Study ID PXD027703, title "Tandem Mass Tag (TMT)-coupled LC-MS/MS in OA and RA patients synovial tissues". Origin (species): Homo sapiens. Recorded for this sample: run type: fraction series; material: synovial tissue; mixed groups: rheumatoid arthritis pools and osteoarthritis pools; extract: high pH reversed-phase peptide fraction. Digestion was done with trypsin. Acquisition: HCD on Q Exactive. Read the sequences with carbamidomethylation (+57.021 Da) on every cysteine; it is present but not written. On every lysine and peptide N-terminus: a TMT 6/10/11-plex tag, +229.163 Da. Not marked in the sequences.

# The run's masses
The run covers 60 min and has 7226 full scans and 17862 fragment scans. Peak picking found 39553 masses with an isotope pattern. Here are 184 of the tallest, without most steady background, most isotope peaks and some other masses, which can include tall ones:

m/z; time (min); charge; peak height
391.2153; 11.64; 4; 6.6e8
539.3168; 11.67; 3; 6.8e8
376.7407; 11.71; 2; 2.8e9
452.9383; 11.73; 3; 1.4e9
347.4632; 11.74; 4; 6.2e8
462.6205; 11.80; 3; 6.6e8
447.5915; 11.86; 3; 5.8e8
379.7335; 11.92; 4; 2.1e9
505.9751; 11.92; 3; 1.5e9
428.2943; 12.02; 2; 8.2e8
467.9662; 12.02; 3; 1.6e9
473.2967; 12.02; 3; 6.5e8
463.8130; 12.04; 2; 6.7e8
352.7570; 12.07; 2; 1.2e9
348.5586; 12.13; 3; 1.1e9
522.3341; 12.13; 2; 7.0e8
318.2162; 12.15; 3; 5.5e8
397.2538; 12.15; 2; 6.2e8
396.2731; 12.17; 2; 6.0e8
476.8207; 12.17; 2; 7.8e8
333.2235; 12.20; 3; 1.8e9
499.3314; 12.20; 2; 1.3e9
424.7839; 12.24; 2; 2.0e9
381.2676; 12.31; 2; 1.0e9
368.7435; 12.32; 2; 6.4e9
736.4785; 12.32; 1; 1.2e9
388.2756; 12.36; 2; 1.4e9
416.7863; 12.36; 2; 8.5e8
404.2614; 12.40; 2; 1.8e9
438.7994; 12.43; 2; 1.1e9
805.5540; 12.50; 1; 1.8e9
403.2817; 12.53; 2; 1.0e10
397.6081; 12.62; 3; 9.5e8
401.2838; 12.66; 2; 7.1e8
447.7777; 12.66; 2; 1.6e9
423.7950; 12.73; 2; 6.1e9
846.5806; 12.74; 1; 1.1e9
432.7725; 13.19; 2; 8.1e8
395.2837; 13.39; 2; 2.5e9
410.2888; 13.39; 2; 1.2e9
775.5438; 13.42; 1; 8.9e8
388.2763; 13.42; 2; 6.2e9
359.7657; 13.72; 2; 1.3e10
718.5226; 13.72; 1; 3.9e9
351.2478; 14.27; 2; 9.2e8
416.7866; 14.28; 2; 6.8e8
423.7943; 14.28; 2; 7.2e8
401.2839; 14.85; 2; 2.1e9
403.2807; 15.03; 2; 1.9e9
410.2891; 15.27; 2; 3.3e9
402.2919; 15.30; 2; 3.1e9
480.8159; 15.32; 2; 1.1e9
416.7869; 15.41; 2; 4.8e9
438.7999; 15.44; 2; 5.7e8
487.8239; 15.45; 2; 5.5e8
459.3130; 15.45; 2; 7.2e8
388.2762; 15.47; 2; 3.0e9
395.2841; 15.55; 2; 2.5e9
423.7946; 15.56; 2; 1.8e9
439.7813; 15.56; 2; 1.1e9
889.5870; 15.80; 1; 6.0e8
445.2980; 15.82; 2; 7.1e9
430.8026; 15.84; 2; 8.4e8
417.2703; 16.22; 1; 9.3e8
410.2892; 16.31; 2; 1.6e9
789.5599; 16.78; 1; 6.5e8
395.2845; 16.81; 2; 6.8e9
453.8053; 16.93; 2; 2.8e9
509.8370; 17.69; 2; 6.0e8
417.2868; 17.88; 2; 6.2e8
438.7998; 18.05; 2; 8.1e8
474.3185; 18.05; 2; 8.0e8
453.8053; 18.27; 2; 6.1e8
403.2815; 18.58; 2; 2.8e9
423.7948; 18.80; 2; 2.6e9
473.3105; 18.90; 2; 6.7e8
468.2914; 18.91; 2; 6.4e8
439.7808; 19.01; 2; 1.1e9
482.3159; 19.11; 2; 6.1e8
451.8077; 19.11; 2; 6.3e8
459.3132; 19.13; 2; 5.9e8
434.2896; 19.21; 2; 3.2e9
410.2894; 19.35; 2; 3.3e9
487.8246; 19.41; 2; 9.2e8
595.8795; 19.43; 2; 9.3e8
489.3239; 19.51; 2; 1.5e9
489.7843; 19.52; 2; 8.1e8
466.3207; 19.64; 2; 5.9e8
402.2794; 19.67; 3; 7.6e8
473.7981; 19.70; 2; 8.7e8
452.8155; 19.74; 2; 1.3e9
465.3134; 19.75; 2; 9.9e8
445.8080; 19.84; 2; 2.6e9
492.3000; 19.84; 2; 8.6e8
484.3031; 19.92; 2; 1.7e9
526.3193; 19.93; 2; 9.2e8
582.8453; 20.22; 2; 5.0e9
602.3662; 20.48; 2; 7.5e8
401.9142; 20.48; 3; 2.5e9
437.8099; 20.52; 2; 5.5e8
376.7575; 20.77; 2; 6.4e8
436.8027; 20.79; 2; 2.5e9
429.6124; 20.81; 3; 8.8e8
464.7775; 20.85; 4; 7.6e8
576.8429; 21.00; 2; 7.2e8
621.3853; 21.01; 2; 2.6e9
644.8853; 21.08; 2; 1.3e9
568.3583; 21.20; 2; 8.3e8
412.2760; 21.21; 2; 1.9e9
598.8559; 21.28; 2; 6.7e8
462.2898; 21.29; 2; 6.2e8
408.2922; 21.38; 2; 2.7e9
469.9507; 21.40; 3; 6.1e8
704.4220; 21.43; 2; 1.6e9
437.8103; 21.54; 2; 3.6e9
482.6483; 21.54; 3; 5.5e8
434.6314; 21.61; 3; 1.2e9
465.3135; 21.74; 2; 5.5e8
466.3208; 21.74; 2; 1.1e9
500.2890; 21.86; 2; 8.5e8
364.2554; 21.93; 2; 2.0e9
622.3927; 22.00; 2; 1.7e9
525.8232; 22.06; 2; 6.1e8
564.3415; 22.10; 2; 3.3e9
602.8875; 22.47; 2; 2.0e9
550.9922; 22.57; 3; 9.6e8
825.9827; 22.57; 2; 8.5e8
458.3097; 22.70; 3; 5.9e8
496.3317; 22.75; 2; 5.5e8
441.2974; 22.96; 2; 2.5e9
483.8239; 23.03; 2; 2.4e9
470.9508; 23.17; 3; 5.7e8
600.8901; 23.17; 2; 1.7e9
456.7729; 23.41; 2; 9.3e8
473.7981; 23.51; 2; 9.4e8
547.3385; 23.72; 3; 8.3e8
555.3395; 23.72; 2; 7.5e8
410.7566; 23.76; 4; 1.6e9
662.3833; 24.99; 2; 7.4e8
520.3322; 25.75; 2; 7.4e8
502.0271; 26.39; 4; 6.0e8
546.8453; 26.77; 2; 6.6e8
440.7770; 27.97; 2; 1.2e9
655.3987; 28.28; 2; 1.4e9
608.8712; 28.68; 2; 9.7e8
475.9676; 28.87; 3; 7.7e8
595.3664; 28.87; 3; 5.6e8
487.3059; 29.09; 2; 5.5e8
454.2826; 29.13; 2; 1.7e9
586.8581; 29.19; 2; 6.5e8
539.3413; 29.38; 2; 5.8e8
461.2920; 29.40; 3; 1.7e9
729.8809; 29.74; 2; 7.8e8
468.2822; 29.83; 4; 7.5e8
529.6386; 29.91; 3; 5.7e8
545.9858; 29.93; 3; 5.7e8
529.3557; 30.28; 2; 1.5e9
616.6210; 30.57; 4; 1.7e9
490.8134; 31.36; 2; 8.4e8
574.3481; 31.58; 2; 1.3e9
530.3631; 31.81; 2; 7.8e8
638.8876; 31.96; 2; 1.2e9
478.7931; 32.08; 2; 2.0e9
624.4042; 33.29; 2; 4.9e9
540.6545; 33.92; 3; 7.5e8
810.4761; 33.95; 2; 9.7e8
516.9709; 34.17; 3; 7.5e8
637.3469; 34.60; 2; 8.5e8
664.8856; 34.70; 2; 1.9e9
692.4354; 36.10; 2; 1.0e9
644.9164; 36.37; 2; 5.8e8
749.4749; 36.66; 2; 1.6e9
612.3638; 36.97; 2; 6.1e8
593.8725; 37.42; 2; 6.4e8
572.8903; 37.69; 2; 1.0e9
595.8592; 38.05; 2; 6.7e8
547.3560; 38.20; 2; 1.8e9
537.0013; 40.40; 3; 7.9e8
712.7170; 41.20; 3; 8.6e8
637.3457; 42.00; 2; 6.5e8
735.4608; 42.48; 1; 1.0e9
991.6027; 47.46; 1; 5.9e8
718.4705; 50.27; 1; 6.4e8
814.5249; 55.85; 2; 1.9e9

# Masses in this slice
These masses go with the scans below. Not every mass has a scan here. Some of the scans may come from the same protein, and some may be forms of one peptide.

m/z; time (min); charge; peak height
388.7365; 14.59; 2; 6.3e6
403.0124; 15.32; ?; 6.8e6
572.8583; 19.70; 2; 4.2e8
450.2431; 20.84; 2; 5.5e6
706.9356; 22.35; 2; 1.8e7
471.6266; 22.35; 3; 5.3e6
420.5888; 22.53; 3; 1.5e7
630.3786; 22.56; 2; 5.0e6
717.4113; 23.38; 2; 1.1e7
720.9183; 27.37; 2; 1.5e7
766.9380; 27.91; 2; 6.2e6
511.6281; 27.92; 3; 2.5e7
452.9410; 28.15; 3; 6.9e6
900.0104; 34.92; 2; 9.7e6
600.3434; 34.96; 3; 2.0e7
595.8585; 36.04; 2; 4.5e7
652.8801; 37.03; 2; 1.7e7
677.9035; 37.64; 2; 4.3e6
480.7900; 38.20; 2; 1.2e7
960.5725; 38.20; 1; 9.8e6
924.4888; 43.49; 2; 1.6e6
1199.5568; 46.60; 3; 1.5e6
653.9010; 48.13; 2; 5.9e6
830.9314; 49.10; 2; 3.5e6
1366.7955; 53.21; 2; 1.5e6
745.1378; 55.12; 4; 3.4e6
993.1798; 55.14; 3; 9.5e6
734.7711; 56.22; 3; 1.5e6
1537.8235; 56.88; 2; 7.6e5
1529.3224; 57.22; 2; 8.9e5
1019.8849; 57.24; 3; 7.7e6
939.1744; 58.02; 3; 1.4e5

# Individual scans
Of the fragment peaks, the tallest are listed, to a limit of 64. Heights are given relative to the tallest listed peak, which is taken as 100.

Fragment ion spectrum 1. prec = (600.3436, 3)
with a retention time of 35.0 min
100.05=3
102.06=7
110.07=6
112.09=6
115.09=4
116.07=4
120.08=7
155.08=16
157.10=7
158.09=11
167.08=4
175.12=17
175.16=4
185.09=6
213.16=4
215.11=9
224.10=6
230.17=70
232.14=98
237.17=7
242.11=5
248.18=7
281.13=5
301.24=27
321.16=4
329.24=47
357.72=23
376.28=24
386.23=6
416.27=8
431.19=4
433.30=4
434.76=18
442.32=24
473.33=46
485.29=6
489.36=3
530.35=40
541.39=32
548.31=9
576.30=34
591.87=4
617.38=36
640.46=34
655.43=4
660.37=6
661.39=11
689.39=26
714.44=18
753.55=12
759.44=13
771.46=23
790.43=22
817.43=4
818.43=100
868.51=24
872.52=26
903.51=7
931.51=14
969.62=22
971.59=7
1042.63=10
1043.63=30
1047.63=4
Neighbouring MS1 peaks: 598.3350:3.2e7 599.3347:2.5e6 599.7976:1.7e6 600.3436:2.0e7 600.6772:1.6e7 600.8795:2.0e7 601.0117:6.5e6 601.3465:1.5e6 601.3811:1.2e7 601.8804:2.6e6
Best hit: VSCLEIPGPSGPK - 99%
From: Collagen alpha-2(VI) chain (COL6A2, P12110)
Explained peaks:
| m/z | ion |
|---|---|
| 376.28 | y1 |
| 473.33 | y2 |
| 237.17 | y2++ |
| 530.35 | y3 |
| 617.38 | y4 |
| 714.44 | y5 |
| 357.72 | y5++ |
| 771.46 | y6 |
| 386.23 | y6++ |
| 868.51 | y7 |
| 434.76 | y7++ |
| 329.24 | b1 |
| 416.27 | b2 |
| 576.30 | b3 |
| 689.39 | b4 |
| 818.43 | b5 |
| 931.51 | b6 |
| 301.24 | a1 |
| 548.31 | a3 |
| 661.39 | a4 |
| 790.43 | a5 |
| 903.51 | a6 |
| 155.08 | internal PG |
| 157.10 | internal PS-CO |
| 167.08 | internal PS-H2O |
| 185.09 | internal PS |
| 224.10 | internal GPS-H2O |
| 242.11 | internal GPS |
| 102.06 | imm. E |
| 230.17 | intact tag |
Probable co-eluting peptide: VIVVITDGR (2+, m/z 600.88): y1 175.12, y2 232.14, b2 442.32, b3 541.39, b4 640.46, b5 753.55, y7 759.44, y8 872.52, b7 969.62

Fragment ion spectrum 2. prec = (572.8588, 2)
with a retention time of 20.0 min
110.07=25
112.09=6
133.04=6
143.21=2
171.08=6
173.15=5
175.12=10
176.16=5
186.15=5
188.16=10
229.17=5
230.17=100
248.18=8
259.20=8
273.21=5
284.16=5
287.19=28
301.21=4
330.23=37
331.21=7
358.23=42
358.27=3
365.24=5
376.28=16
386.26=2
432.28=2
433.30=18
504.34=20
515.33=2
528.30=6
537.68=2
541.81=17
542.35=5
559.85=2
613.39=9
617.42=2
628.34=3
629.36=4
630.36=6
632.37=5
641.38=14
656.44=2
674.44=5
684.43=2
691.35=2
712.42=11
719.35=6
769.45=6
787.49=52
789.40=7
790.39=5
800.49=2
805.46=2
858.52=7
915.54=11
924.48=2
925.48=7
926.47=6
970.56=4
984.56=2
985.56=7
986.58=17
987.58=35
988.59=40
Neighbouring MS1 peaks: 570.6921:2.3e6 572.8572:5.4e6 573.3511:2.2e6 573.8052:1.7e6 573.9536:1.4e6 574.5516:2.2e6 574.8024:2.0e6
Best hit: GAP[Oxidation]GLAGK - 90%
From: Collagen alpha-2(VI) chain (COL6A2, P12110)
Explained peaks:
| m/z | ion |
|---|---|
| 376.28 | y1 |
| 433.30 | y2 |
| 504.34 | y3 |
| 617.42 | y4 |
| 674.44 | y5 |
| 787.49 | y6 |
| 858.52 | y7 |
| 287.19 | b1 |
| 358.23 | b2 |
| 528.30 | b4 |
| 641.38 | b5 |
| 712.42 | b6 |
| 769.45 | b7 |
| 259.20 | a1 |
| 330.23 | a2 |
| 613.39 | a5 |
| 684.43 | a6 |
| 284.16 | internal P[Oxidation]GL |
| 230.17 | intact tag |

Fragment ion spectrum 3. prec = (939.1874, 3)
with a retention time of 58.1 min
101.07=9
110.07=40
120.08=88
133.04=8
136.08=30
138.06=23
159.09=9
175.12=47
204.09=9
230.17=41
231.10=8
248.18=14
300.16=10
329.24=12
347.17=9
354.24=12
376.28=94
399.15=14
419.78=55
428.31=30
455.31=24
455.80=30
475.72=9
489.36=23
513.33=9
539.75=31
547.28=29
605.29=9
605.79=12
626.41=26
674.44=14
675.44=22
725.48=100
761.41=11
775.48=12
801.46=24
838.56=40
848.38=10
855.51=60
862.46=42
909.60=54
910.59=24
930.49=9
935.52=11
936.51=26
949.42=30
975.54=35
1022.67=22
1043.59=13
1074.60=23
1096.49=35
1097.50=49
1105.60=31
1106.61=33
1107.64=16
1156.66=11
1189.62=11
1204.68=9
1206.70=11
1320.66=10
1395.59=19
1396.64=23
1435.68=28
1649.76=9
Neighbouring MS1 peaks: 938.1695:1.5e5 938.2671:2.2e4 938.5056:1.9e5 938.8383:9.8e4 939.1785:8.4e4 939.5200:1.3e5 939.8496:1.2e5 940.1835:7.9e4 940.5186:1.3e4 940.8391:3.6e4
Best hit: VVPTVLALGSDVDMDVLTTLSLGDR - 99%
From: Collagen alpha-2(VI) chain (COL6A2, P12110)
Explained peaks:
| m/z | ion |
|---|---|
| 175.12 | y1 |
| 347.17 | y3 |
| 547.28 | y5 |
| 761.41 | y7 |
| 862.46 | y8 |
| 975.54 | y9 |
| 1074.60 | y10 |
| 1189.62 | y11 |
| 1320.66 | y12 |
| 1435.68 | y13 |
| 329.24 | b1 |
| 428.31 | b2 |
| 626.41 | b4 |
| 725.48 | b5 |
| 838.56 | b6 |
| 909.60 | b7 |
| 1022.67 | b8 |
| 230.17 | intact tag |

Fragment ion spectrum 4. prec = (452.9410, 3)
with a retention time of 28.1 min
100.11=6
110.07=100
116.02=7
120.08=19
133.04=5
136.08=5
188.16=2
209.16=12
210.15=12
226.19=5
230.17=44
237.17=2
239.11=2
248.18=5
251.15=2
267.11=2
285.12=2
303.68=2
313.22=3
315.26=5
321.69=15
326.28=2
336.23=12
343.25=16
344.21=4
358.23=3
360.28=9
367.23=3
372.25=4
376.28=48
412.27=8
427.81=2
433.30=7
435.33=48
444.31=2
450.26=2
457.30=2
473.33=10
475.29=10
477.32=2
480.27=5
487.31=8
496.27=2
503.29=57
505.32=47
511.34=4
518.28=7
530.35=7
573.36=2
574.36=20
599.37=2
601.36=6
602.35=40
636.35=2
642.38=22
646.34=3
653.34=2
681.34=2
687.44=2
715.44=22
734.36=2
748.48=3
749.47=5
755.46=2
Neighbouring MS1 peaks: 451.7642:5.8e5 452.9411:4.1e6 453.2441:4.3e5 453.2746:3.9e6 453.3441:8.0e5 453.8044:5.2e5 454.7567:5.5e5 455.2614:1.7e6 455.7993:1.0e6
Best hit: LCVLHEK - 99%
From: Albumin (ALB, P02768)
Explained peaks:
| m/z | ion |
|---|---|
| 376.28 | y1 |
| 505.32 | y2 |
| 642.38 | y3 |
| 321.69 | y3++ |
| 755.46 | y4 |
| 343.25 | b1 |
| 503.29 | b2 |
| 602.35 | b3 |
| 715.44 | b4 |
| 487.31 | y2-H2O |
| 315.26 | a1 |
| 475.29 | a2 |
| 574.36 | a3 |
| 687.44 | a4 |
| 239.11 | internal HE-CO |
| 251.15 | internal LH |
| 267.11 | internal HE |
| 110.07 | imm. H |
| 133.04 | imm. C(cam) |
| 230.17 | intact tag |

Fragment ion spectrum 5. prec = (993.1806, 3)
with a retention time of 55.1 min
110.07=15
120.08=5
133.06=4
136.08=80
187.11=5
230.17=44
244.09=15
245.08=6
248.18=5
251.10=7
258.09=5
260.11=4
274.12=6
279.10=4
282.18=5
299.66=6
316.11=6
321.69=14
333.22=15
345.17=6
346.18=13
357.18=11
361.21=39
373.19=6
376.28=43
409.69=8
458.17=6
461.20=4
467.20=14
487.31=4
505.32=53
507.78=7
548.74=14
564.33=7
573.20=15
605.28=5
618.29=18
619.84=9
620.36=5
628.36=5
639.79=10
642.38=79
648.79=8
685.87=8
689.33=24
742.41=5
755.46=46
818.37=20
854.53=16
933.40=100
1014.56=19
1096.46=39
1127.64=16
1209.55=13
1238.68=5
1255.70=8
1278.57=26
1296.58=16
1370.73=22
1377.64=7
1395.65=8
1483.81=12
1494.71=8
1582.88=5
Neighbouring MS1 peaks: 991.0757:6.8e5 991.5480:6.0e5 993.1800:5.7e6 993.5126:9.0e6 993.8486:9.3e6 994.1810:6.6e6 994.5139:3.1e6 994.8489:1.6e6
Relative to scan 4, this peptide measures about 1620.72 Da heavier. Recurring here: scan 4's y1, y2, y3, y3++ and y4.
Best hit: MPCAEDYLSVVLN[Deamidated]QLCVLHEK - 99%
From: Albumin (ALB, P02768)
Explained peaks:
| m/z | ion |
|---|---|
| 376.28 | y1 |
| 505.32 | y2 |
| 642.38 | y3 |
| 321.69 | y3++ |
| 755.46 | y4 |
| 854.53 | y5 |
| 1014.56 | y6 |
| 507.78 | y6++ |
| 1127.64 | y7 |
| 564.33 | y7++ |
| 1255.70 | y8 |
| 628.36 | y8++ |
| 1370.73 | y9 |
| 685.87 | y9++ |
| 1483.81 | y10 |
| 742.41 | y10++ |
| 1582.88 | y11 |
| 361.21 | b1 |
| 618.29 | b3 |
| 689.33 | b4 |
| 818.37 | b5 |
| 933.40 | b6 |
| 1096.46 | b7 |
| 1209.55 | b8 |
| 1296.58 | b9 |
| 1395.65 | b10 |
| 1494.71 | b11 |
| 1238.68 | y8-NH3 |
| 619.84 | y8-NH3++ |
| 1278.57 | b9-H2O |
| 1377.64 | b10-H2O |
| 333.22 | a1 |
| 187.11 | internal SV |
| 244.09 | internal N[Deamidated]Q |
| 245.08 | internal ED |
| 251.10 | internal DY-CO |
| 258.09 | internal PC |
| 260.11 | internal CV |
| 274.12 | internal LC |
| 279.10 | internal DY |
| 316.11 | internal AED |
| 357.18 | internal LN[Deamidated]Q |
| 373.19 | internal LCV |
| 458.17 | internal PCAE |
| 573.20 | internal PCAED |
| 110.07 | imm. H |
| 136.08 | imm. Y |
| 230.17 | intact tag |

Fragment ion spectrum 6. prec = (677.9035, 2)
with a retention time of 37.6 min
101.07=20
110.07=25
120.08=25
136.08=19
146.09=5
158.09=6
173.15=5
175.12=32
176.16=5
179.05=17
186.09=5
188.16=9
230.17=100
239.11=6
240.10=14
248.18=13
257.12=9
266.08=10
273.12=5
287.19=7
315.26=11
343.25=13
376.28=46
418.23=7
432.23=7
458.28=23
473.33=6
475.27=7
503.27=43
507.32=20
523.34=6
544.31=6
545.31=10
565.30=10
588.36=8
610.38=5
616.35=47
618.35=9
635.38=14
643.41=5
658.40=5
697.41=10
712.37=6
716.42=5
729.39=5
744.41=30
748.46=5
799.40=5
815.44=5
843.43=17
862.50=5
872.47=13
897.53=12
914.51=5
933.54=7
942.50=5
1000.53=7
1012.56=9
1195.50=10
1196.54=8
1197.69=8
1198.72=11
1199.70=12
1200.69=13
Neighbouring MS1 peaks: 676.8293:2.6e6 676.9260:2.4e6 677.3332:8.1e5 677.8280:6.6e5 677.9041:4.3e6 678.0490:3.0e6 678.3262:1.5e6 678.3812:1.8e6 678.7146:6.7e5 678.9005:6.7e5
Best hit: IDSLSSFK - 99%
From: Collagen alpha-2(VI) chain (COL6A2, P12110)
Explained peaks:
| m/z | ion |
|---|---|
| 376.28 | y1 |
| 523.34 | y2 |
| 610.38 | y3 |
| 697.41 | y4 |
| 897.53 | y6 |
| 1012.56 | y7 |
| 343.25 | b1 |
| 458.28 | b2 |
| 545.31 | b3 |
| 658.40 | b4 |
| 315.26 | a1 |
| 120.08 | imm. F |
| 230.17 | intact tag |
Probable co-eluting peptide: DSAIQQQVANLQMK (3+, m/z 678.05): b2 432.23, b3 503.27, y2 507.32, b4 616.35, y3 635.38, b5 744.41, y4 748.46, y5 862.50, b6 872.47, y6 933.54, b7 1000.53

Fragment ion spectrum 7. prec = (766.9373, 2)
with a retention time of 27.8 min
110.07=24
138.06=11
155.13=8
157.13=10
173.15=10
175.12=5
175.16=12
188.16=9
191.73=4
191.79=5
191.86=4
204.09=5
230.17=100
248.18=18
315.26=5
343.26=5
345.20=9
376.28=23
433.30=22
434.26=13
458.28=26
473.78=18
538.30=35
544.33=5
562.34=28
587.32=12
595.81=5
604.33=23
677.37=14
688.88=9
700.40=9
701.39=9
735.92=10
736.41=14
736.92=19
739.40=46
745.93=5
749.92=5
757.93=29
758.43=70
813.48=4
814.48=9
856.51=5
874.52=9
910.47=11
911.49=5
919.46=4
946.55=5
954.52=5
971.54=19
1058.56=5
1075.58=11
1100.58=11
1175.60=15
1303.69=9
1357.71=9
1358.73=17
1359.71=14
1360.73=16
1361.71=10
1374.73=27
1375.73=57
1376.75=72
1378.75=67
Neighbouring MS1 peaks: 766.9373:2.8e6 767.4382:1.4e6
Best hit: LDELRDEGK - 99%
From: Albumin (ALB, P02768)
Explained peaks:
| m/z | ion |
|---|---|
| 376.28 | y1 |
| 433.30 | y2 |
| 562.34 | y3 |
| 677.37 | y4 |
| 946.55 | y6 |
| 473.78 | y6++ |
| 1075.58 | y7 |
| 538.30 | y7++ |
| 595.81 | y8++ |
| 343.26 | b1 |
| 458.28 | b2 |
| 587.32 | b3 |
| 700.40 | b4 |
| 856.51 | b5 |
| 971.54 | b6 |
| 1100.58 | b7 |
| 544.33 | y3-H2O |
| 1058.56 | y7-NH3 |
| 954.52 | b6-NH3 |
| 315.26 | a1 |
| 757.93 | prec-H2O++ |
| 758.43 | prec-NH3++ |
| 230.17 | intact tag |

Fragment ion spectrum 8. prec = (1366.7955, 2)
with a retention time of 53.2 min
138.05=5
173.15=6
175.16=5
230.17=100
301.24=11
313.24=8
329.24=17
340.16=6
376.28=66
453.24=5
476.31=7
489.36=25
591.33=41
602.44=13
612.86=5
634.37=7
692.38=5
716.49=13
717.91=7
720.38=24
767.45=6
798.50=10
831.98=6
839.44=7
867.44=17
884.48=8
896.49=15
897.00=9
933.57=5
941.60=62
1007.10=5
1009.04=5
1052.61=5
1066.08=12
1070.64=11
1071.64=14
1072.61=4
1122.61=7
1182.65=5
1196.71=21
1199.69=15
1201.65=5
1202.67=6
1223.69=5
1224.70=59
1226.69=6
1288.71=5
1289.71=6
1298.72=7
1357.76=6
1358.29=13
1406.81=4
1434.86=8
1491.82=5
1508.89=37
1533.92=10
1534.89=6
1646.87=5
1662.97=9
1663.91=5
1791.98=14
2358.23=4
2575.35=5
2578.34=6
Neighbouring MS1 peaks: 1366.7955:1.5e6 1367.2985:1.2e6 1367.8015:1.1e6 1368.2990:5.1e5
Best hit: VFDEFKPLVEEPQNLIK - 99%
From: Albumin (ALB, P02768)
Explained peaks:
| m/z | ion |
|---|---|
| 376.28 | y1 |
| 489.36 | y2 |
| 602.44 | y3 |
| 716.49 | y4 |
| 941.60 | y6 |
| 1070.64 | y7 |
| 1199.69 | y8 |
| 1508.89 | y11 |
| 933.57 | y12++ |
| 1007.10 | y13++ |
| 1071.64 | y14++ |
| 1202.67 | y16++ |
| 329.24 | b1 |
| 476.31 | b2 |
| 591.33 | b3 |
| 720.38 | b4 |
| 867.44 | b5 |
| 1224.70 | b6 |
| 1434.86 | b8 |
| 717.91 | b8++ |
| 1533.92 | b9 |
| 767.45 | b9++ |
| 1662.97 | b10 |
| 831.98 | b10++ |
| 1791.98 | b11 |
| 896.49 | b11++ |
| 1009.04 | b13++ |
| 1066.08 | b14++ |
| 1122.61 | b15++ |
| 1182.65 | y8-NH3 |
| 301.24 | a1 |
| 1196.71 | a6 |
| 1358.29 | prec-NH3++ |
| 340.16 | internal PQN |
| 453.24 | internal PQNL |
| 634.37 | internal EFK |
| 230.17 | intact tag |

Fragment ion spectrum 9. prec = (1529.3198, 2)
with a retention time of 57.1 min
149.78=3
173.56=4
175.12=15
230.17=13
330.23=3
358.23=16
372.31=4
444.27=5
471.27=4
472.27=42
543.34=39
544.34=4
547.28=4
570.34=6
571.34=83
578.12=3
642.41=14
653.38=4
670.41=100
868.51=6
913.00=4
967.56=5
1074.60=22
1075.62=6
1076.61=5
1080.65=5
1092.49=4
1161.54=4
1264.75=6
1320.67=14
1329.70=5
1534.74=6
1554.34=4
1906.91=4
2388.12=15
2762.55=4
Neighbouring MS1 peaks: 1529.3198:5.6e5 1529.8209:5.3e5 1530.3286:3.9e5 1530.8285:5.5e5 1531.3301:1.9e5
Compared with scan 3, the neutral mass is about 242.08 Da heavier. The peaks in common include scan 3's y1, y5, y10 and y12. Shifted by that mass: scan 3's b4 to 868.51 (b6 here), b5 to 967.56 (b7 here), b6 to 1080.65 (b8 here).
Best hit: QNVVPTVLALGSDVDMDVLTTLSLGDR - 90%
From: Collagen alpha-2(VI) chain (COL6A2, P12110)
Explained peaks:
| m/z | ion |
|---|---|
| 175.12 | y1 |
| 547.28 | y5 |
| 1074.60 | y10 |
| 1320.67 | y12 |
| 1906.91 | y18 |
| 358.23 | b1 |
| 472.27 | b2 |
| 571.34 | b3 |
| 670.41 | b4 |
| 868.51 | b6 |
| 967.56 | b7 |
| 1080.65 | b8 |
| 653.38 | b4-NH3 |
| 330.23 | a1 |
| 444.27 | a2 |
| 543.34 | a3 |
| 642.41 | a4 |
| 230.17 | intact tag |

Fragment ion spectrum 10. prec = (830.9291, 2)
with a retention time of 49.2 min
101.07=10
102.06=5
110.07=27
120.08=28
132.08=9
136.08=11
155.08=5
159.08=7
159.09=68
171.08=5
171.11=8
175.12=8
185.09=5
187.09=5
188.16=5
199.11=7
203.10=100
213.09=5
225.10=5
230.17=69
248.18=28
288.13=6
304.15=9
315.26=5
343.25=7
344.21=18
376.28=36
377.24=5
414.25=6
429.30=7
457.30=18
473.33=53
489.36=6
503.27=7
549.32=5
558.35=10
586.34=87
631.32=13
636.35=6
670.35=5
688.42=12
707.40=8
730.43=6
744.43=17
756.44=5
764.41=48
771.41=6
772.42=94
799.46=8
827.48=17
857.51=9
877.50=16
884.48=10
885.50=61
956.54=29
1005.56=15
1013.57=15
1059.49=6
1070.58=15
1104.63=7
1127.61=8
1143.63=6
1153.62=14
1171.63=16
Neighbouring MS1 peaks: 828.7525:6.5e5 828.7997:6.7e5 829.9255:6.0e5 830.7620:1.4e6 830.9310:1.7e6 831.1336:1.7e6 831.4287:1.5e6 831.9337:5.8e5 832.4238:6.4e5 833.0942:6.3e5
Best hit: NLEWIAGGTWTPS - 99%
From: Collagen alpha-2(VI) chain (COL6A2, P12110)
Explained peaks:
| m/z | ion |
|---|---|
| 203.10 | y2 |
| 304.15 | y3 |
| 344.21 | b1 |
| 457.30 | b2 |
| 586.34 | b3 |
| 772.42 | b4 |
| 885.50 | b5 |
| 956.54 | b6 |
| 1013.57 | b7 |
| 1070.58 | b8 |
| 1171.63 | b9 |
| 185.09 | y2-H2O |
| 1153.62 | b9-H2O |
| 429.30 | a2 |
| 558.35 | a3 |
| 744.43 | a4 |
| 857.51 | a5 |
| 1143.63 | a9 |
| 159.08 | internal GT |
| 171.11 | internal TP-CO |
| 199.11 | internal TP |
| 288.13 | internal TW |
| 102.06 | imm. E |
| 159.09 | imm. W |
| 230.17 | intact tag |

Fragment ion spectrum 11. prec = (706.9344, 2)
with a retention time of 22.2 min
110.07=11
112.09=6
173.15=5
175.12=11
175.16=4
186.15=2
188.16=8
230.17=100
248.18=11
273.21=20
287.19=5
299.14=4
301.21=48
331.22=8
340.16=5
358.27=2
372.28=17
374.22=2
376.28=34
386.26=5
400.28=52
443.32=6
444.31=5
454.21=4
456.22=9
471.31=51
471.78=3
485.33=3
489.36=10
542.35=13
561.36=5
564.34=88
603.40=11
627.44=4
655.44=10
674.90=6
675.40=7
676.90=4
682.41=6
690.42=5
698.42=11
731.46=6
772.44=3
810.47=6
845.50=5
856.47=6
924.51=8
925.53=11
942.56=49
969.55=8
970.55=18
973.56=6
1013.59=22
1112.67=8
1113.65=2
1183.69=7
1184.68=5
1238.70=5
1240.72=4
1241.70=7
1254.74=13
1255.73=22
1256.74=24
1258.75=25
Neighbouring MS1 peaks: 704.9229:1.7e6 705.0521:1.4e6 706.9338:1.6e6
Best hit: AVAPNQNLK - 99%
From: Collagen alpha-2(VI) chain (COL6A2, P12110)
Explained peaks:
| m/z | ion |
|---|---|
| 376.28 | y1 |
| 489.36 | y2 |
| 603.40 | y3 |
| 731.46 | y4 |
| 845.50 | y5 |
| 942.56 | y6 |
| 471.78 | y6++ |
| 1013.59 | y7 |
| 1112.67 | y8 |
| 301.21 | b1 |
| 400.28 | b2 |
| 471.31 | b3 |
| 682.41 | b5 |
| 810.47 | b6 |
| 924.51 | b7 |
| 358.27 | y1-H2O |
| 925.53 | y6-NH3 |
| 273.21 | a1 |
| 372.28 | a2 |
| 443.32 | a3 |
| 698.42 | prec-NH3++ |
| 340.16 | internal PNQ |
| 454.21 | internal PNQN |
| 230.17 | intact tag |

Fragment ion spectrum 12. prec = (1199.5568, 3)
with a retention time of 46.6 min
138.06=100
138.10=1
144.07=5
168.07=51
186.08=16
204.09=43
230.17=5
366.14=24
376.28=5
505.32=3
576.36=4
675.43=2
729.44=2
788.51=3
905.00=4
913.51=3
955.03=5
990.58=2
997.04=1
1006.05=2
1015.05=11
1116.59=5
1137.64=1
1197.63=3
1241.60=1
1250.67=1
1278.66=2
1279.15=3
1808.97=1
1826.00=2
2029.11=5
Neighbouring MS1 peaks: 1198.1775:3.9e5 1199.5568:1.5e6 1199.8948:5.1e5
Best hit: NMTLFSDLVAEK, glycosylated (about 1769 Da of glycan, composition uncertain), taking the precursor as the M+2 isotope peak - 90%
From: Collagen alpha-2(VI) chain (COL6A2, P12110)
Explained peaks:
| m/z | ion |
|---|---|
| 376.28 | y1 |
| 505.32 | y2 |
| 576.36 | y3 |
| 675.43 | y4 |
| 788.51 | y5 |
| 990.58 | y7 |
| 1137.64 | y8 |
| 1250.67 | b9 |
| 138.06 | ox HexNAc fragment |
| 144.07 | ox HexNAc fragment |
| 168.07 | ox HexNAc-2H2O |
| 186.08 | ox HexNAc-H2O |
| 204.09 | ox HexNAc |
| 366.14 | ox HexHexNAc |
| 913.51 | Y0++ |
| 1015.05 | Y1++ |
| 1116.59 | Y2++ |
| 1197.63 | Y3++ |
| 1826.00 | Y0 |
| 2029.11 | Y1 |
| 230.17 | intact tag |

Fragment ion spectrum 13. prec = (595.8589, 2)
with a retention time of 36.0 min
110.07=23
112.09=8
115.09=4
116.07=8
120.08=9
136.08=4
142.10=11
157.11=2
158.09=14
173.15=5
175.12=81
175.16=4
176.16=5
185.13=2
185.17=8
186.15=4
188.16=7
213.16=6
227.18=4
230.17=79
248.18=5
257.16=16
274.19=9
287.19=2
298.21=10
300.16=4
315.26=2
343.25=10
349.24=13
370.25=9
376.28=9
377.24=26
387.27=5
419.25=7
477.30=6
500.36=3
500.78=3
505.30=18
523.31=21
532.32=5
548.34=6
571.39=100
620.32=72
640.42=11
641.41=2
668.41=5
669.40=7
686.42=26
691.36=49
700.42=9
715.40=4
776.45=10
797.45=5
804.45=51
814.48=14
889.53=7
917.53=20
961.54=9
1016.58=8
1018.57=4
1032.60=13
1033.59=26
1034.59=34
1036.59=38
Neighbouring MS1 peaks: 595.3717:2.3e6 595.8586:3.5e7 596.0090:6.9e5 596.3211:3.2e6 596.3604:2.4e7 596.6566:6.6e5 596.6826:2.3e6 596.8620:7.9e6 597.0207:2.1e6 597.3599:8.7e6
Best hit: FQN[Deamidated]ALLVR - 55% / FQN[Deamidated]ALIVR - 45%
From: Albumin (ALB, P02768)
Explained peaks for the leading candidate:
| m/z | ion |
|---|---|
| 175.12 | y1 |
| 274.19 | y2 |
| 387.27 | y3 |
| 500.36 | y4 |
| 571.39 | y5 |
| 686.42 | y6 |
| 814.48 | y7 |
| 377.24 | b1 |
| 505.30 | b2 |
| 620.32 | b3 |
| 691.36 | b4 |
| 804.45 | b5 |
| 917.53 | b6 |
| 157.11 | y1-H2O |
| 158.09 | y1-NH3 |
| 257.16 | y2-NH3 |
| 370.25 | y3-NH3 |
| 797.45 | y7-NH3 |
| 349.24 | a1 |
| 477.30 | a2 |
| 185.13 | internal AL |
| 185.17 | internal LV-CO |
| 213.16 | internal LV |
| 227.18 | internal LL |
| 298.21 | internal ALL |
| 300.16 | internal N[Deamidated]AL |
| 112.09 | imm. R-NH3 |
| 120.08 | imm. F |
| 230.17 | intact tag |

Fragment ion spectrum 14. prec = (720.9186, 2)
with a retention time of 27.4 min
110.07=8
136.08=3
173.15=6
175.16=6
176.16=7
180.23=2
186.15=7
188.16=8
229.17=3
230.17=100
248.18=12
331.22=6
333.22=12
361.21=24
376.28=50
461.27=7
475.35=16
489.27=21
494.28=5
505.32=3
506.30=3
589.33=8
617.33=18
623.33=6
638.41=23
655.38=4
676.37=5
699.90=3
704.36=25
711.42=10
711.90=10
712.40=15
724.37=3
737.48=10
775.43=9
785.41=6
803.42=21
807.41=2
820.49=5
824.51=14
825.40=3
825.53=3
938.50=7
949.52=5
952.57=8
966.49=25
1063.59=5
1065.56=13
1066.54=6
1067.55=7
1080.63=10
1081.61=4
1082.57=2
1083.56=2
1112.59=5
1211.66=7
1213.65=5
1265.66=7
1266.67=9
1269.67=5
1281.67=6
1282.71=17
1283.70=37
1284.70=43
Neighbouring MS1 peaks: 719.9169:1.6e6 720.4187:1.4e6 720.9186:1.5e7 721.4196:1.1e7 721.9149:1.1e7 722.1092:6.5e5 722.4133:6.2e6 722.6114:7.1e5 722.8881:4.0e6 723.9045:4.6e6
Best hit: MQQSVYVK - 99%
From: Kinectin (KTN1, Q86UP2)
Explained peaks:
| m/z | ion |
|---|---|
| 376.28 | y1 |
| 475.35 | y2 |
| 638.41 | y3 |
| 737.48 | y4 |
| 824.51 | y5 |
| 952.57 | y6 |
| 1080.63 | y7 |
| 361.21 | b1 |
| 489.27 | b2 |
| 617.33 | b3 |
| 704.36 | b4 |
| 803.42 | b5 |
| 966.49 | b6 |
| 1065.56 | b7 |
| 1063.59 | y7-NH3 |
| 785.41 | b5-H2O |
| 333.22 | a1 |
| 461.27 | a2 |
| 589.33 | a3 |
| 676.37 | a4 |
| 775.43 | a5 |
| 938.50 | a6 |
| 712.40 | prec-NH3++ |
| 136.08 | imm. Y |
| 230.17 | intact tag |

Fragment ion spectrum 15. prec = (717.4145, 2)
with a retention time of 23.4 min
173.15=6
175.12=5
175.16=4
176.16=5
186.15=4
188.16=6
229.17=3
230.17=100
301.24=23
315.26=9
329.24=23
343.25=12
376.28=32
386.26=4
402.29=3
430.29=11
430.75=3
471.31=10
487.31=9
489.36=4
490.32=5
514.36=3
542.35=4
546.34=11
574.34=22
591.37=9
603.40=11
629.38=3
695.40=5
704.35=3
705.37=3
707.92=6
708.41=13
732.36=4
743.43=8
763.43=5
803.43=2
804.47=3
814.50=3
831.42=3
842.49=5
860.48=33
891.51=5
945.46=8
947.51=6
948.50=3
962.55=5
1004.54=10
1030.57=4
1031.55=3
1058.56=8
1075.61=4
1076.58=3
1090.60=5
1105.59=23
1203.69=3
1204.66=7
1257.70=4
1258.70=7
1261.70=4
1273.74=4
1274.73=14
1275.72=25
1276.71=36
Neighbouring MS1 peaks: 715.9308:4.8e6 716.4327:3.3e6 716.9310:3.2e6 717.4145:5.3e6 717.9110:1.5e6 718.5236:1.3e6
Best hit: VTGSPCGGIK - 99%
From: Collagen alpha-2(VI) chain (COL6A2, P12110)
Explained peaks:
| m/z | ion |
|---|---|
| 376.28 | y1 |
| 489.36 | y2 |
| 603.40 | y4 |
| 763.43 | y5 |
| 860.48 | y6 |
| 430.75 | y6++ |
| 947.51 | y7 |
| 1004.54 | y8 |
| 1105.59 | y9 |
| 329.24 | b1 |
| 430.29 | b2 |
| 487.31 | b3 |
| 574.34 | b4 |
| 831.42 | b6 |
| 945.46 | b8 |
| 1058.56 | b9 |
| 301.24 | a1 |
| 402.29 | a2 |
| 803.43 | a6 |
| 708.41 | prec-H2O++ |
| 230.17 | intact tag |

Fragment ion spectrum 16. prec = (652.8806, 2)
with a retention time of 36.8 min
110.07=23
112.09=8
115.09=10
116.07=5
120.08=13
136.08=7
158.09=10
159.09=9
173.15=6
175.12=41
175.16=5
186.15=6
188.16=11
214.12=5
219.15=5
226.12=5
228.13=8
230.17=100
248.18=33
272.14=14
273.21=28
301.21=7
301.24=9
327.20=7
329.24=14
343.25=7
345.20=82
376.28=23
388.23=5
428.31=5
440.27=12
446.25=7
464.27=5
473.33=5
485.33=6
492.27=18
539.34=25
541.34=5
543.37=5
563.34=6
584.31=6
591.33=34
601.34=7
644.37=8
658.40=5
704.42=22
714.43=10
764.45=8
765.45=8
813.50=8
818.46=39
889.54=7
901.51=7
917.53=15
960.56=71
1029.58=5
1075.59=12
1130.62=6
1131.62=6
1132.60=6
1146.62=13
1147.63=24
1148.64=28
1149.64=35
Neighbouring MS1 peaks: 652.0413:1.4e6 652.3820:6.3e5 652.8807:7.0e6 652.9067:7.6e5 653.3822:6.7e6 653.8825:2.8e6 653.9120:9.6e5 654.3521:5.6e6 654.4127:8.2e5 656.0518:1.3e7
Best hit: N[Deamidated]FVINVVNR - 99%
From: Collagen alpha-2(VI) chain (COL6A2, P12110)
Explained peaks:
| m/z | ion |
|---|---|
| 175.12 | y1 |
| 388.23 | y3 |
| 601.34 | y5 |
| 714.43 | y6 |
| 813.50 | y7 |
| 960.56 | y8 |
| 345.20 | b1 |
| 492.27 | b2 |
| 591.33 | b3 |
| 704.42 | b4 |
| 818.46 | b5 |
| 917.53 | b6 |
| 158.09 | y1-NH3 |
| 272.14 | y2-NH3 |
| 584.31 | y5-NH3 |
| 464.27 | a2 |
| 563.34 | a3 |
| 644.37 | prec-NH3++ |
| 214.12 | internal NV |
| 228.13 | internal IN |
| 327.20 | internal VIN |
| 112.09 | imm. R-NH3 |
| 120.08 | imm. F |
| 230.17 | intact tag |

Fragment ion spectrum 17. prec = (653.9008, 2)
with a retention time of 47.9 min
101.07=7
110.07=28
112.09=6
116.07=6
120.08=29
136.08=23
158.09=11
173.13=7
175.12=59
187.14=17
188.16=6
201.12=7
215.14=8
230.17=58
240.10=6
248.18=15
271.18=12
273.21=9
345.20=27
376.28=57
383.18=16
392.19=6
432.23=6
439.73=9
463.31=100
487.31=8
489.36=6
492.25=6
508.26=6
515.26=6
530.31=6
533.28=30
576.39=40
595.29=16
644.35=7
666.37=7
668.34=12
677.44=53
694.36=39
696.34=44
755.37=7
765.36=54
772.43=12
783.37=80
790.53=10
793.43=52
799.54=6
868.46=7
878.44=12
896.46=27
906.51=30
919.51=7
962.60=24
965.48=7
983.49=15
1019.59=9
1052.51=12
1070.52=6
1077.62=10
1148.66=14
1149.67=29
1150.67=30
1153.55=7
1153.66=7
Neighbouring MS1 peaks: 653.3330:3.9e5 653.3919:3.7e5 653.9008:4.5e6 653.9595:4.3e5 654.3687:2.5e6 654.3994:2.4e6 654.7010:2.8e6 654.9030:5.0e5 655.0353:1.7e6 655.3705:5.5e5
Best hit: DYSVVLLLR - 99%
From: Albumin (ALB, P02768)
Explained peaks:
| m/z | ion |
|---|---|
| 175.12 | y1 |
| 799.54 | y7 |
| 962.60 | y8 |
| 345.20 | b1 |
| 508.26 | b2 |
| 595.29 | b3 |
| 694.36 | b4 |
| 793.43 | b5 |
| 906.51 | b6 |
| 1019.59 | b7 |
| 158.09 | y1-NH3 |
| 271.18 | y2-NH3 |
| 666.37 | a4 |
| 112.09 | imm. R-NH3 |
| 136.08 | imm. Y |
| 230.17 | intact tag |

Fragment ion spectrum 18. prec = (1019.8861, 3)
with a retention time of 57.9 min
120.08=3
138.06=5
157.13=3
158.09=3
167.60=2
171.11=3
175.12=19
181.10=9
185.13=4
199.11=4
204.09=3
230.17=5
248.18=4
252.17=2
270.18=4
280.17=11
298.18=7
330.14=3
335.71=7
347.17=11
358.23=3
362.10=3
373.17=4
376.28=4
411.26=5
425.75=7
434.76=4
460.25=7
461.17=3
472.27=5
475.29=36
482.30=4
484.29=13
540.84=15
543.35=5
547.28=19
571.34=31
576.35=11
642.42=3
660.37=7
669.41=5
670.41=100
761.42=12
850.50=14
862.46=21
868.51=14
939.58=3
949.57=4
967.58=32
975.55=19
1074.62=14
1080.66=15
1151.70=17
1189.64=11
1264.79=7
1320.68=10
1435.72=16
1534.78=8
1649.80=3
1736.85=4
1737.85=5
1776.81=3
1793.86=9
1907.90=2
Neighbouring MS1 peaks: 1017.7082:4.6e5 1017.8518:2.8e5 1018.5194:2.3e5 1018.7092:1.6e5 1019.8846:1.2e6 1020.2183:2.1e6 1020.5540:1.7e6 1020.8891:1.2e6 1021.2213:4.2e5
The same neutral mass as scan 9, at another charge. Shared peaks include scan 9's b4, b6, b7, b8, y1, y5, y10 and y12.
Best hit: QNVVPTVLALGSDVDMDVLTTLSLGDR - 99%
From: Collagen alpha-2(VI) chain (COL6A2, P12110)
Explained peaks:
| m/z | ion |
|---|---|
| 175.12 | y1 |
| 347.17 | y3 |
| 460.25 | y4 |
| 547.28 | y5 |
| 660.37 | y6 |
| 761.42 | y7 |
| 862.46 | y8 |
| 975.55 | y9 |
| 1074.62 | y10 |
| 1189.64 | y11 |
| 1320.68 | y12 |
| 1435.72 | y13 |
| 1534.78 | y14 |
| 1649.80 | y15 |
| 1736.85 | y16 |
| 1793.86 | y17 |
| 358.23 | b1 |
| 472.27 | b2 |
| 571.34 | b3 |
| 670.41 | b4 |
| 868.51 | b6 |
| 967.58 | b7 |
| 1080.66 | b8 |
| 1151.70 | b9 |
| 1264.79 | b10 |
| 158.09 | y1-NH3 |
| 330.14 | y3-NH3 |
| 850.50 | b6-H2O |
| 949.57 | b7-H2O |
| 543.35 | a3 |
| 939.58 | a7 |
| 157.13 | internal LA-CO |
| 171.11 | internal LG |
| 181.10 | internal PT-H2O |
| 185.13 | internal LA |
| 199.11 | internal PT |
| 280.17 | internal VPT-H2O |
| 298.18 | internal VPT |
| 362.10 | internal DMD |
| 373.17 | internal LGSD |
| 411.26 | internal PTVL |
| 461.17 | internal DVDM |
| 482.30 | internal PTVLA |
| 230.17 | intact tag |
| 1737.85 | y16 iso1 |

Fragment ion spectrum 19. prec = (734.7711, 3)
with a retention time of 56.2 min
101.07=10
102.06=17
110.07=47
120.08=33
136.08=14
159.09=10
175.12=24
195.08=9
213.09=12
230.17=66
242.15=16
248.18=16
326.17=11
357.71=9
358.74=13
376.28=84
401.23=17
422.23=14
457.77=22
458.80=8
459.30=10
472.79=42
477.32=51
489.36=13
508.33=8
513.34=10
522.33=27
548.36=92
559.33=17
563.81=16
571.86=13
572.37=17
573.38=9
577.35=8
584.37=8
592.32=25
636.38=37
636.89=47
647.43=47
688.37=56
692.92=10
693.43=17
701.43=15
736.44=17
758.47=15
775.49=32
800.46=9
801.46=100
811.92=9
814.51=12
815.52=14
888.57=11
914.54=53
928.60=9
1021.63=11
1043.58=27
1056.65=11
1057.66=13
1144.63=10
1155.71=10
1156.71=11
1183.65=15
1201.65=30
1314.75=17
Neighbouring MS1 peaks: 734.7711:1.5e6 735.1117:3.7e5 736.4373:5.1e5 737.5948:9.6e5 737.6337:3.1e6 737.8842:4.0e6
Best hit: TVEELLETGLIQVATK - 99%
From: Kinectin (KTN1, Q86UP2)
Explained peaks:
| m/z | ion |
|---|---|
| 376.28 | y1 |
| 477.32 | y2 |
| 548.36 | y3 |
| 647.43 | y4 |
| 775.49 | y5 |
| 888.57 | y6 |
| 701.43 | y11++ |
| 559.33 | b3 |
| 688.37 | b4 |
| 801.46 | b5 |
| 914.54 | b6 |
| 1043.58 | b7 |
| 1144.63 | b8 |
| 1201.65 | b9 |
| 1314.75 | b10 |
| 758.47 | y5-NH3 |
| 692.92 | y11-NH3++ |
| 1183.65 | b9-H2O |
| 242.15 | internal IQ |
| 101.07 | imm. Q |
| 102.06 | imm. E |
| 230.17 | intact tag |
| 693.43 | y11-NH3++ iso1 |

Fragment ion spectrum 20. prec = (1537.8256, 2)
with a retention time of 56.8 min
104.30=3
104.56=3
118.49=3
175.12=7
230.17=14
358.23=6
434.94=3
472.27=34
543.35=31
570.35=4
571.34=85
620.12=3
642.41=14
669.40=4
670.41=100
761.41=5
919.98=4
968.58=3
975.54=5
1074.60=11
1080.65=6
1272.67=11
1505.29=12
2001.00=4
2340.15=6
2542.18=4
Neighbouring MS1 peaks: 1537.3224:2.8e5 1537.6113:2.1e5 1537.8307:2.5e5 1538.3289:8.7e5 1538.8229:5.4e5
Best hit: QNVVPTVLALGSDVDM[Oxidation]DVLTTLSLGDR isolated at M+1 - 80% / QNVVP[Oxidation]TVLALGSDVDMDVLTTLSLGDR isolated at M+1 - 10%
From: Collagen alpha-2(VI) chain (COL6A2, P12110)
Explained peaks for the leading candidate:
| m/z | ion |
|---|---|
| 175.12 | y1 |
| 761.41 | y7 |
| 975.54 | y9 |
| 1074.60 | y10 |
| 358.23 | b1 |
| 472.27 | b2 |
| 571.34 | b3 |
| 670.41 | b4 |
| 1080.65 | b8 |
| 543.35 | a3 |
| 642.41 | a4 |
| 230.17 | intact tag |

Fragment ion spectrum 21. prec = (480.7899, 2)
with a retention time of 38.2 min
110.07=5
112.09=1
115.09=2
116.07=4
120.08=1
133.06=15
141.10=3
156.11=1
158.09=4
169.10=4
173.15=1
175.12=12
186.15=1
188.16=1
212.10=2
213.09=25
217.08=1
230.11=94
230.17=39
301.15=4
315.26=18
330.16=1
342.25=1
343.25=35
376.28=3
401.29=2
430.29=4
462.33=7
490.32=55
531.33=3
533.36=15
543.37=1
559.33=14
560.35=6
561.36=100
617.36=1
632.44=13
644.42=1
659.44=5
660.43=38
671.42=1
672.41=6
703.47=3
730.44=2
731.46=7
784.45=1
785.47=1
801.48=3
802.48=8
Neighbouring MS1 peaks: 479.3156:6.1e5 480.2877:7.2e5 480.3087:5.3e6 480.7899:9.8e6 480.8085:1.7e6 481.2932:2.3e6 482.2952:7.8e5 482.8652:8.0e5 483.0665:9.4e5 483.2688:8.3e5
Best hit: LFAVAPN - 98%
From: Collagen alpha-2(VI) chain (COL6A2, P12110)
Explained peaks:
| m/z | ion |
|---|---|
| 133.06 | y1 |
| 230.11 | y2 |
| 301.15 | y3 |
| 343.25 | b1 |
| 490.32 | b2 |
| 561.36 | b3 |
| 660.43 | b4 |
| 731.46 | b5 |
| 212.10 | y2-H2O |
| 213.09 | y2-NH3 |
| 315.26 | a1 |
| 462.33 | a2 |
| 533.36 | a3 |
| 632.44 | a4 |
| 703.47 | a5 |
| 141.10 | internal AP-CO |
| 169.10 | internal AP |
| 120.08 | imm. F |
| 230.17 | intact tag |

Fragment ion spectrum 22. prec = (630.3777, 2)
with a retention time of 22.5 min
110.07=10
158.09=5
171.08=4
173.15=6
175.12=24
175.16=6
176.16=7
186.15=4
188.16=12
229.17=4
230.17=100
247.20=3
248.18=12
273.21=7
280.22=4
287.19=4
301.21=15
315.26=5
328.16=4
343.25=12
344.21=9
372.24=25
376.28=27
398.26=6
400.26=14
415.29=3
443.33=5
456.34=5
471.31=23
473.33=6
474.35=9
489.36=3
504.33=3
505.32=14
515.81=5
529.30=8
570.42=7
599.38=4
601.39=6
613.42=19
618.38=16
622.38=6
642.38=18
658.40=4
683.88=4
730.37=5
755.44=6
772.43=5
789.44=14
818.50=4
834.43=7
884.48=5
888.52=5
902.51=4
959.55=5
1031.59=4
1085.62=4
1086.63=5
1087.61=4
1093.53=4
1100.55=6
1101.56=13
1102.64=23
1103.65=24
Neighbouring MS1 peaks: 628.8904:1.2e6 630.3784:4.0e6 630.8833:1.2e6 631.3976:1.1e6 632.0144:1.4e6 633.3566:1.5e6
Best hit: AAVFHEK - 99%
From: Collagen alpha-2(VI) chain (COL6A2, P12110)
Explained peaks:
| m/z | ion |
|---|---|
| 376.28 | y1 |
| 505.32 | y2 |
| 642.38 | y3 |
| 789.44 | y4 |
| 888.52 | y5 |
| 959.55 | y6 |
| 301.21 | b1 |
| 372.24 | b2 |
| 471.31 | b3 |
| 618.38 | b4 |
| 755.44 | b5 |
| 884.48 | b6 |
| 273.21 | a1 |
| 110.07 | imm. H |
| 230.17 | intact tag |

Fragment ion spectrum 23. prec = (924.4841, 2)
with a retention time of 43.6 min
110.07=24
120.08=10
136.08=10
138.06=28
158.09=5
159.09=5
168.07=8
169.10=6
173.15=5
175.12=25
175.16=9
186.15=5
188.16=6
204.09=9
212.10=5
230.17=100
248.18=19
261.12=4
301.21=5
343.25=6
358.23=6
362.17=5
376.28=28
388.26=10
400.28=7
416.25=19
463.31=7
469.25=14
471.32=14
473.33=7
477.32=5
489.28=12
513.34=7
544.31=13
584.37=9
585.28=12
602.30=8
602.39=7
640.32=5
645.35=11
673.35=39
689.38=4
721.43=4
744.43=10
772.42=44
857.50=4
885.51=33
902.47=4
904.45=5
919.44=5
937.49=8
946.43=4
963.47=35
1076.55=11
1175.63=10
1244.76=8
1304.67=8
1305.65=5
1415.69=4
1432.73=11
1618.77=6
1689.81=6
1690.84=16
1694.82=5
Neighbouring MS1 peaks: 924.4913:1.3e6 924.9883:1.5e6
Best hit: WQEVIPYTPAMQR - 99%
From: Heme oxygenase 1 (HMOX1, P09601)
Explained peaks:
| m/z | ion |
|---|---|
| 175.12 | y1 |
| 602.30 | y5 |
| 963.47 | y8 |
| 1076.55 | y9 |
| 1175.63 | y10 |
| 1304.67 | y11 |
| 1432.73 | y12 |
| 416.25 | b1 |
| 544.31 | b2 |
| 673.35 | b3 |
| 772.42 | b4 |
| 885.51 | b5 |
| 158.09 | y1-NH3 |
| 585.28 | y5-NH3 |
| 388.26 | a1 |
| 645.35 | a3 |
| 744.43 | a4 |
| 169.10 | internal PA |
| 261.12 | internal PY |
| 362.17 | internal PYT |
| 136.08 | imm. Y |
| 159.09 | imm. W |
| 230.17 | intact tag |

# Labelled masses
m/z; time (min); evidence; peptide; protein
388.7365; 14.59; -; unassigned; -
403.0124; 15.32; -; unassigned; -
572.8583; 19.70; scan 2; GAP[Oxidation]GLAGK; COL6A2
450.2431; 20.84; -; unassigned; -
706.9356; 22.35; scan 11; AVAPNQNLK; COL6A2
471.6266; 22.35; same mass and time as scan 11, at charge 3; AVAPNQNLK; COL6A2
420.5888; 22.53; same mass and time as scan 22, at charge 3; AAVFHEK; COL6A2
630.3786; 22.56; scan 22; AAVFHEK; COL6A2
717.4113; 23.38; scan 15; VTGSPCGGIK; COL6A2
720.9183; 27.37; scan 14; MQQSVYVK; KTN1
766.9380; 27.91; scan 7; LDELRDEGK; ALB
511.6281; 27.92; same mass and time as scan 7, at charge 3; LDELRDEGK; ALB
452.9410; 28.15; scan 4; LCVLHEK; ALB
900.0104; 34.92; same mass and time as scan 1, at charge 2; VSCLEIPGPSGPK; COL6A2
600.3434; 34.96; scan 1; VSCLEIPGPSGPK; COL6A2
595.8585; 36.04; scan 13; FQN[Deamidated]ALLVR (I or L uncertain); ALB
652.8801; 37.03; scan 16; N[Deamidated]FVINVVNR; COL6A2
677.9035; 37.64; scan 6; IDSLSSFK; COL6A2
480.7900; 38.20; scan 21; LFAVAPN; COL6A2
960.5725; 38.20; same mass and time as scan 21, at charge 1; LFAVAPN; COL6A2
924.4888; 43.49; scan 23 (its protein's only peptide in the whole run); WQEVIPYTPAMQR; HMOX1 (rests on one peptide)
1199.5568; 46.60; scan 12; NMTLFSDLVAEK carrying about 1769 Da of N-glycan of unsettled composition, taking the precursor as the M+2 isotope peak; COL6A2
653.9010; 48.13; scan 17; DYSVVLLLR; ALB
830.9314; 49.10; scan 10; NLEWIAGGTWTPS; COL6A2
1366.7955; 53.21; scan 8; VFDEFKPLVEEPQNLIK; ALB
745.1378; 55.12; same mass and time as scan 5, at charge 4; MPCAEDYLSVVLN[Deamidated]QLCVLHEK; ALB
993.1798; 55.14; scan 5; MPCAEDYLSVVLN[Deamidated]QLCVLHEK; ALB
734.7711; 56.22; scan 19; TVEELLETGLIQVATK; KTN1
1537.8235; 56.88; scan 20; QNVVPTVLALGSDVDM[Oxidation]DVLTTLSLGDR isolated at M+1 (site uncertain); COL6A2
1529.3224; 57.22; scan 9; QNVVPTVLALGSDVDMDVLTTLSLGDR; COL6A2
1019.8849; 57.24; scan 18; QNVVPTVLALGSDVDMDVLTTLSLGDR; COL6A2
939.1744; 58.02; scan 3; VVPTVLALGSDVDMDVLTTLSLGDR; COL6A2

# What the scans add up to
- Scans 1, 2, 3, 6, 9, 10, 11, 12, 15, 16, 18, 20, 21 and 22: 12 peptides of Collagen alpha-2(VI) chain (COL6A2, P12110). These scans cover residues 165-174, 187-197, 249-261, 319-326, 636-644, 681-688, 693-705, 785-796 and 967-1000 of its 1019 residues.
- Scans 4, 5, 7, 8, 13 and 17: 6 peptides of Albumin (ALB, P02768). These scans cover residues 206-214, 364-372, 397-413, 427-434 and 470-490 of its 609 residues.
- Scans 14 and 19: 2 peptides of Kinectin (KTN1, Q86UP2). These scans cover residues 671-678 and 746-761 of its 1357 residues.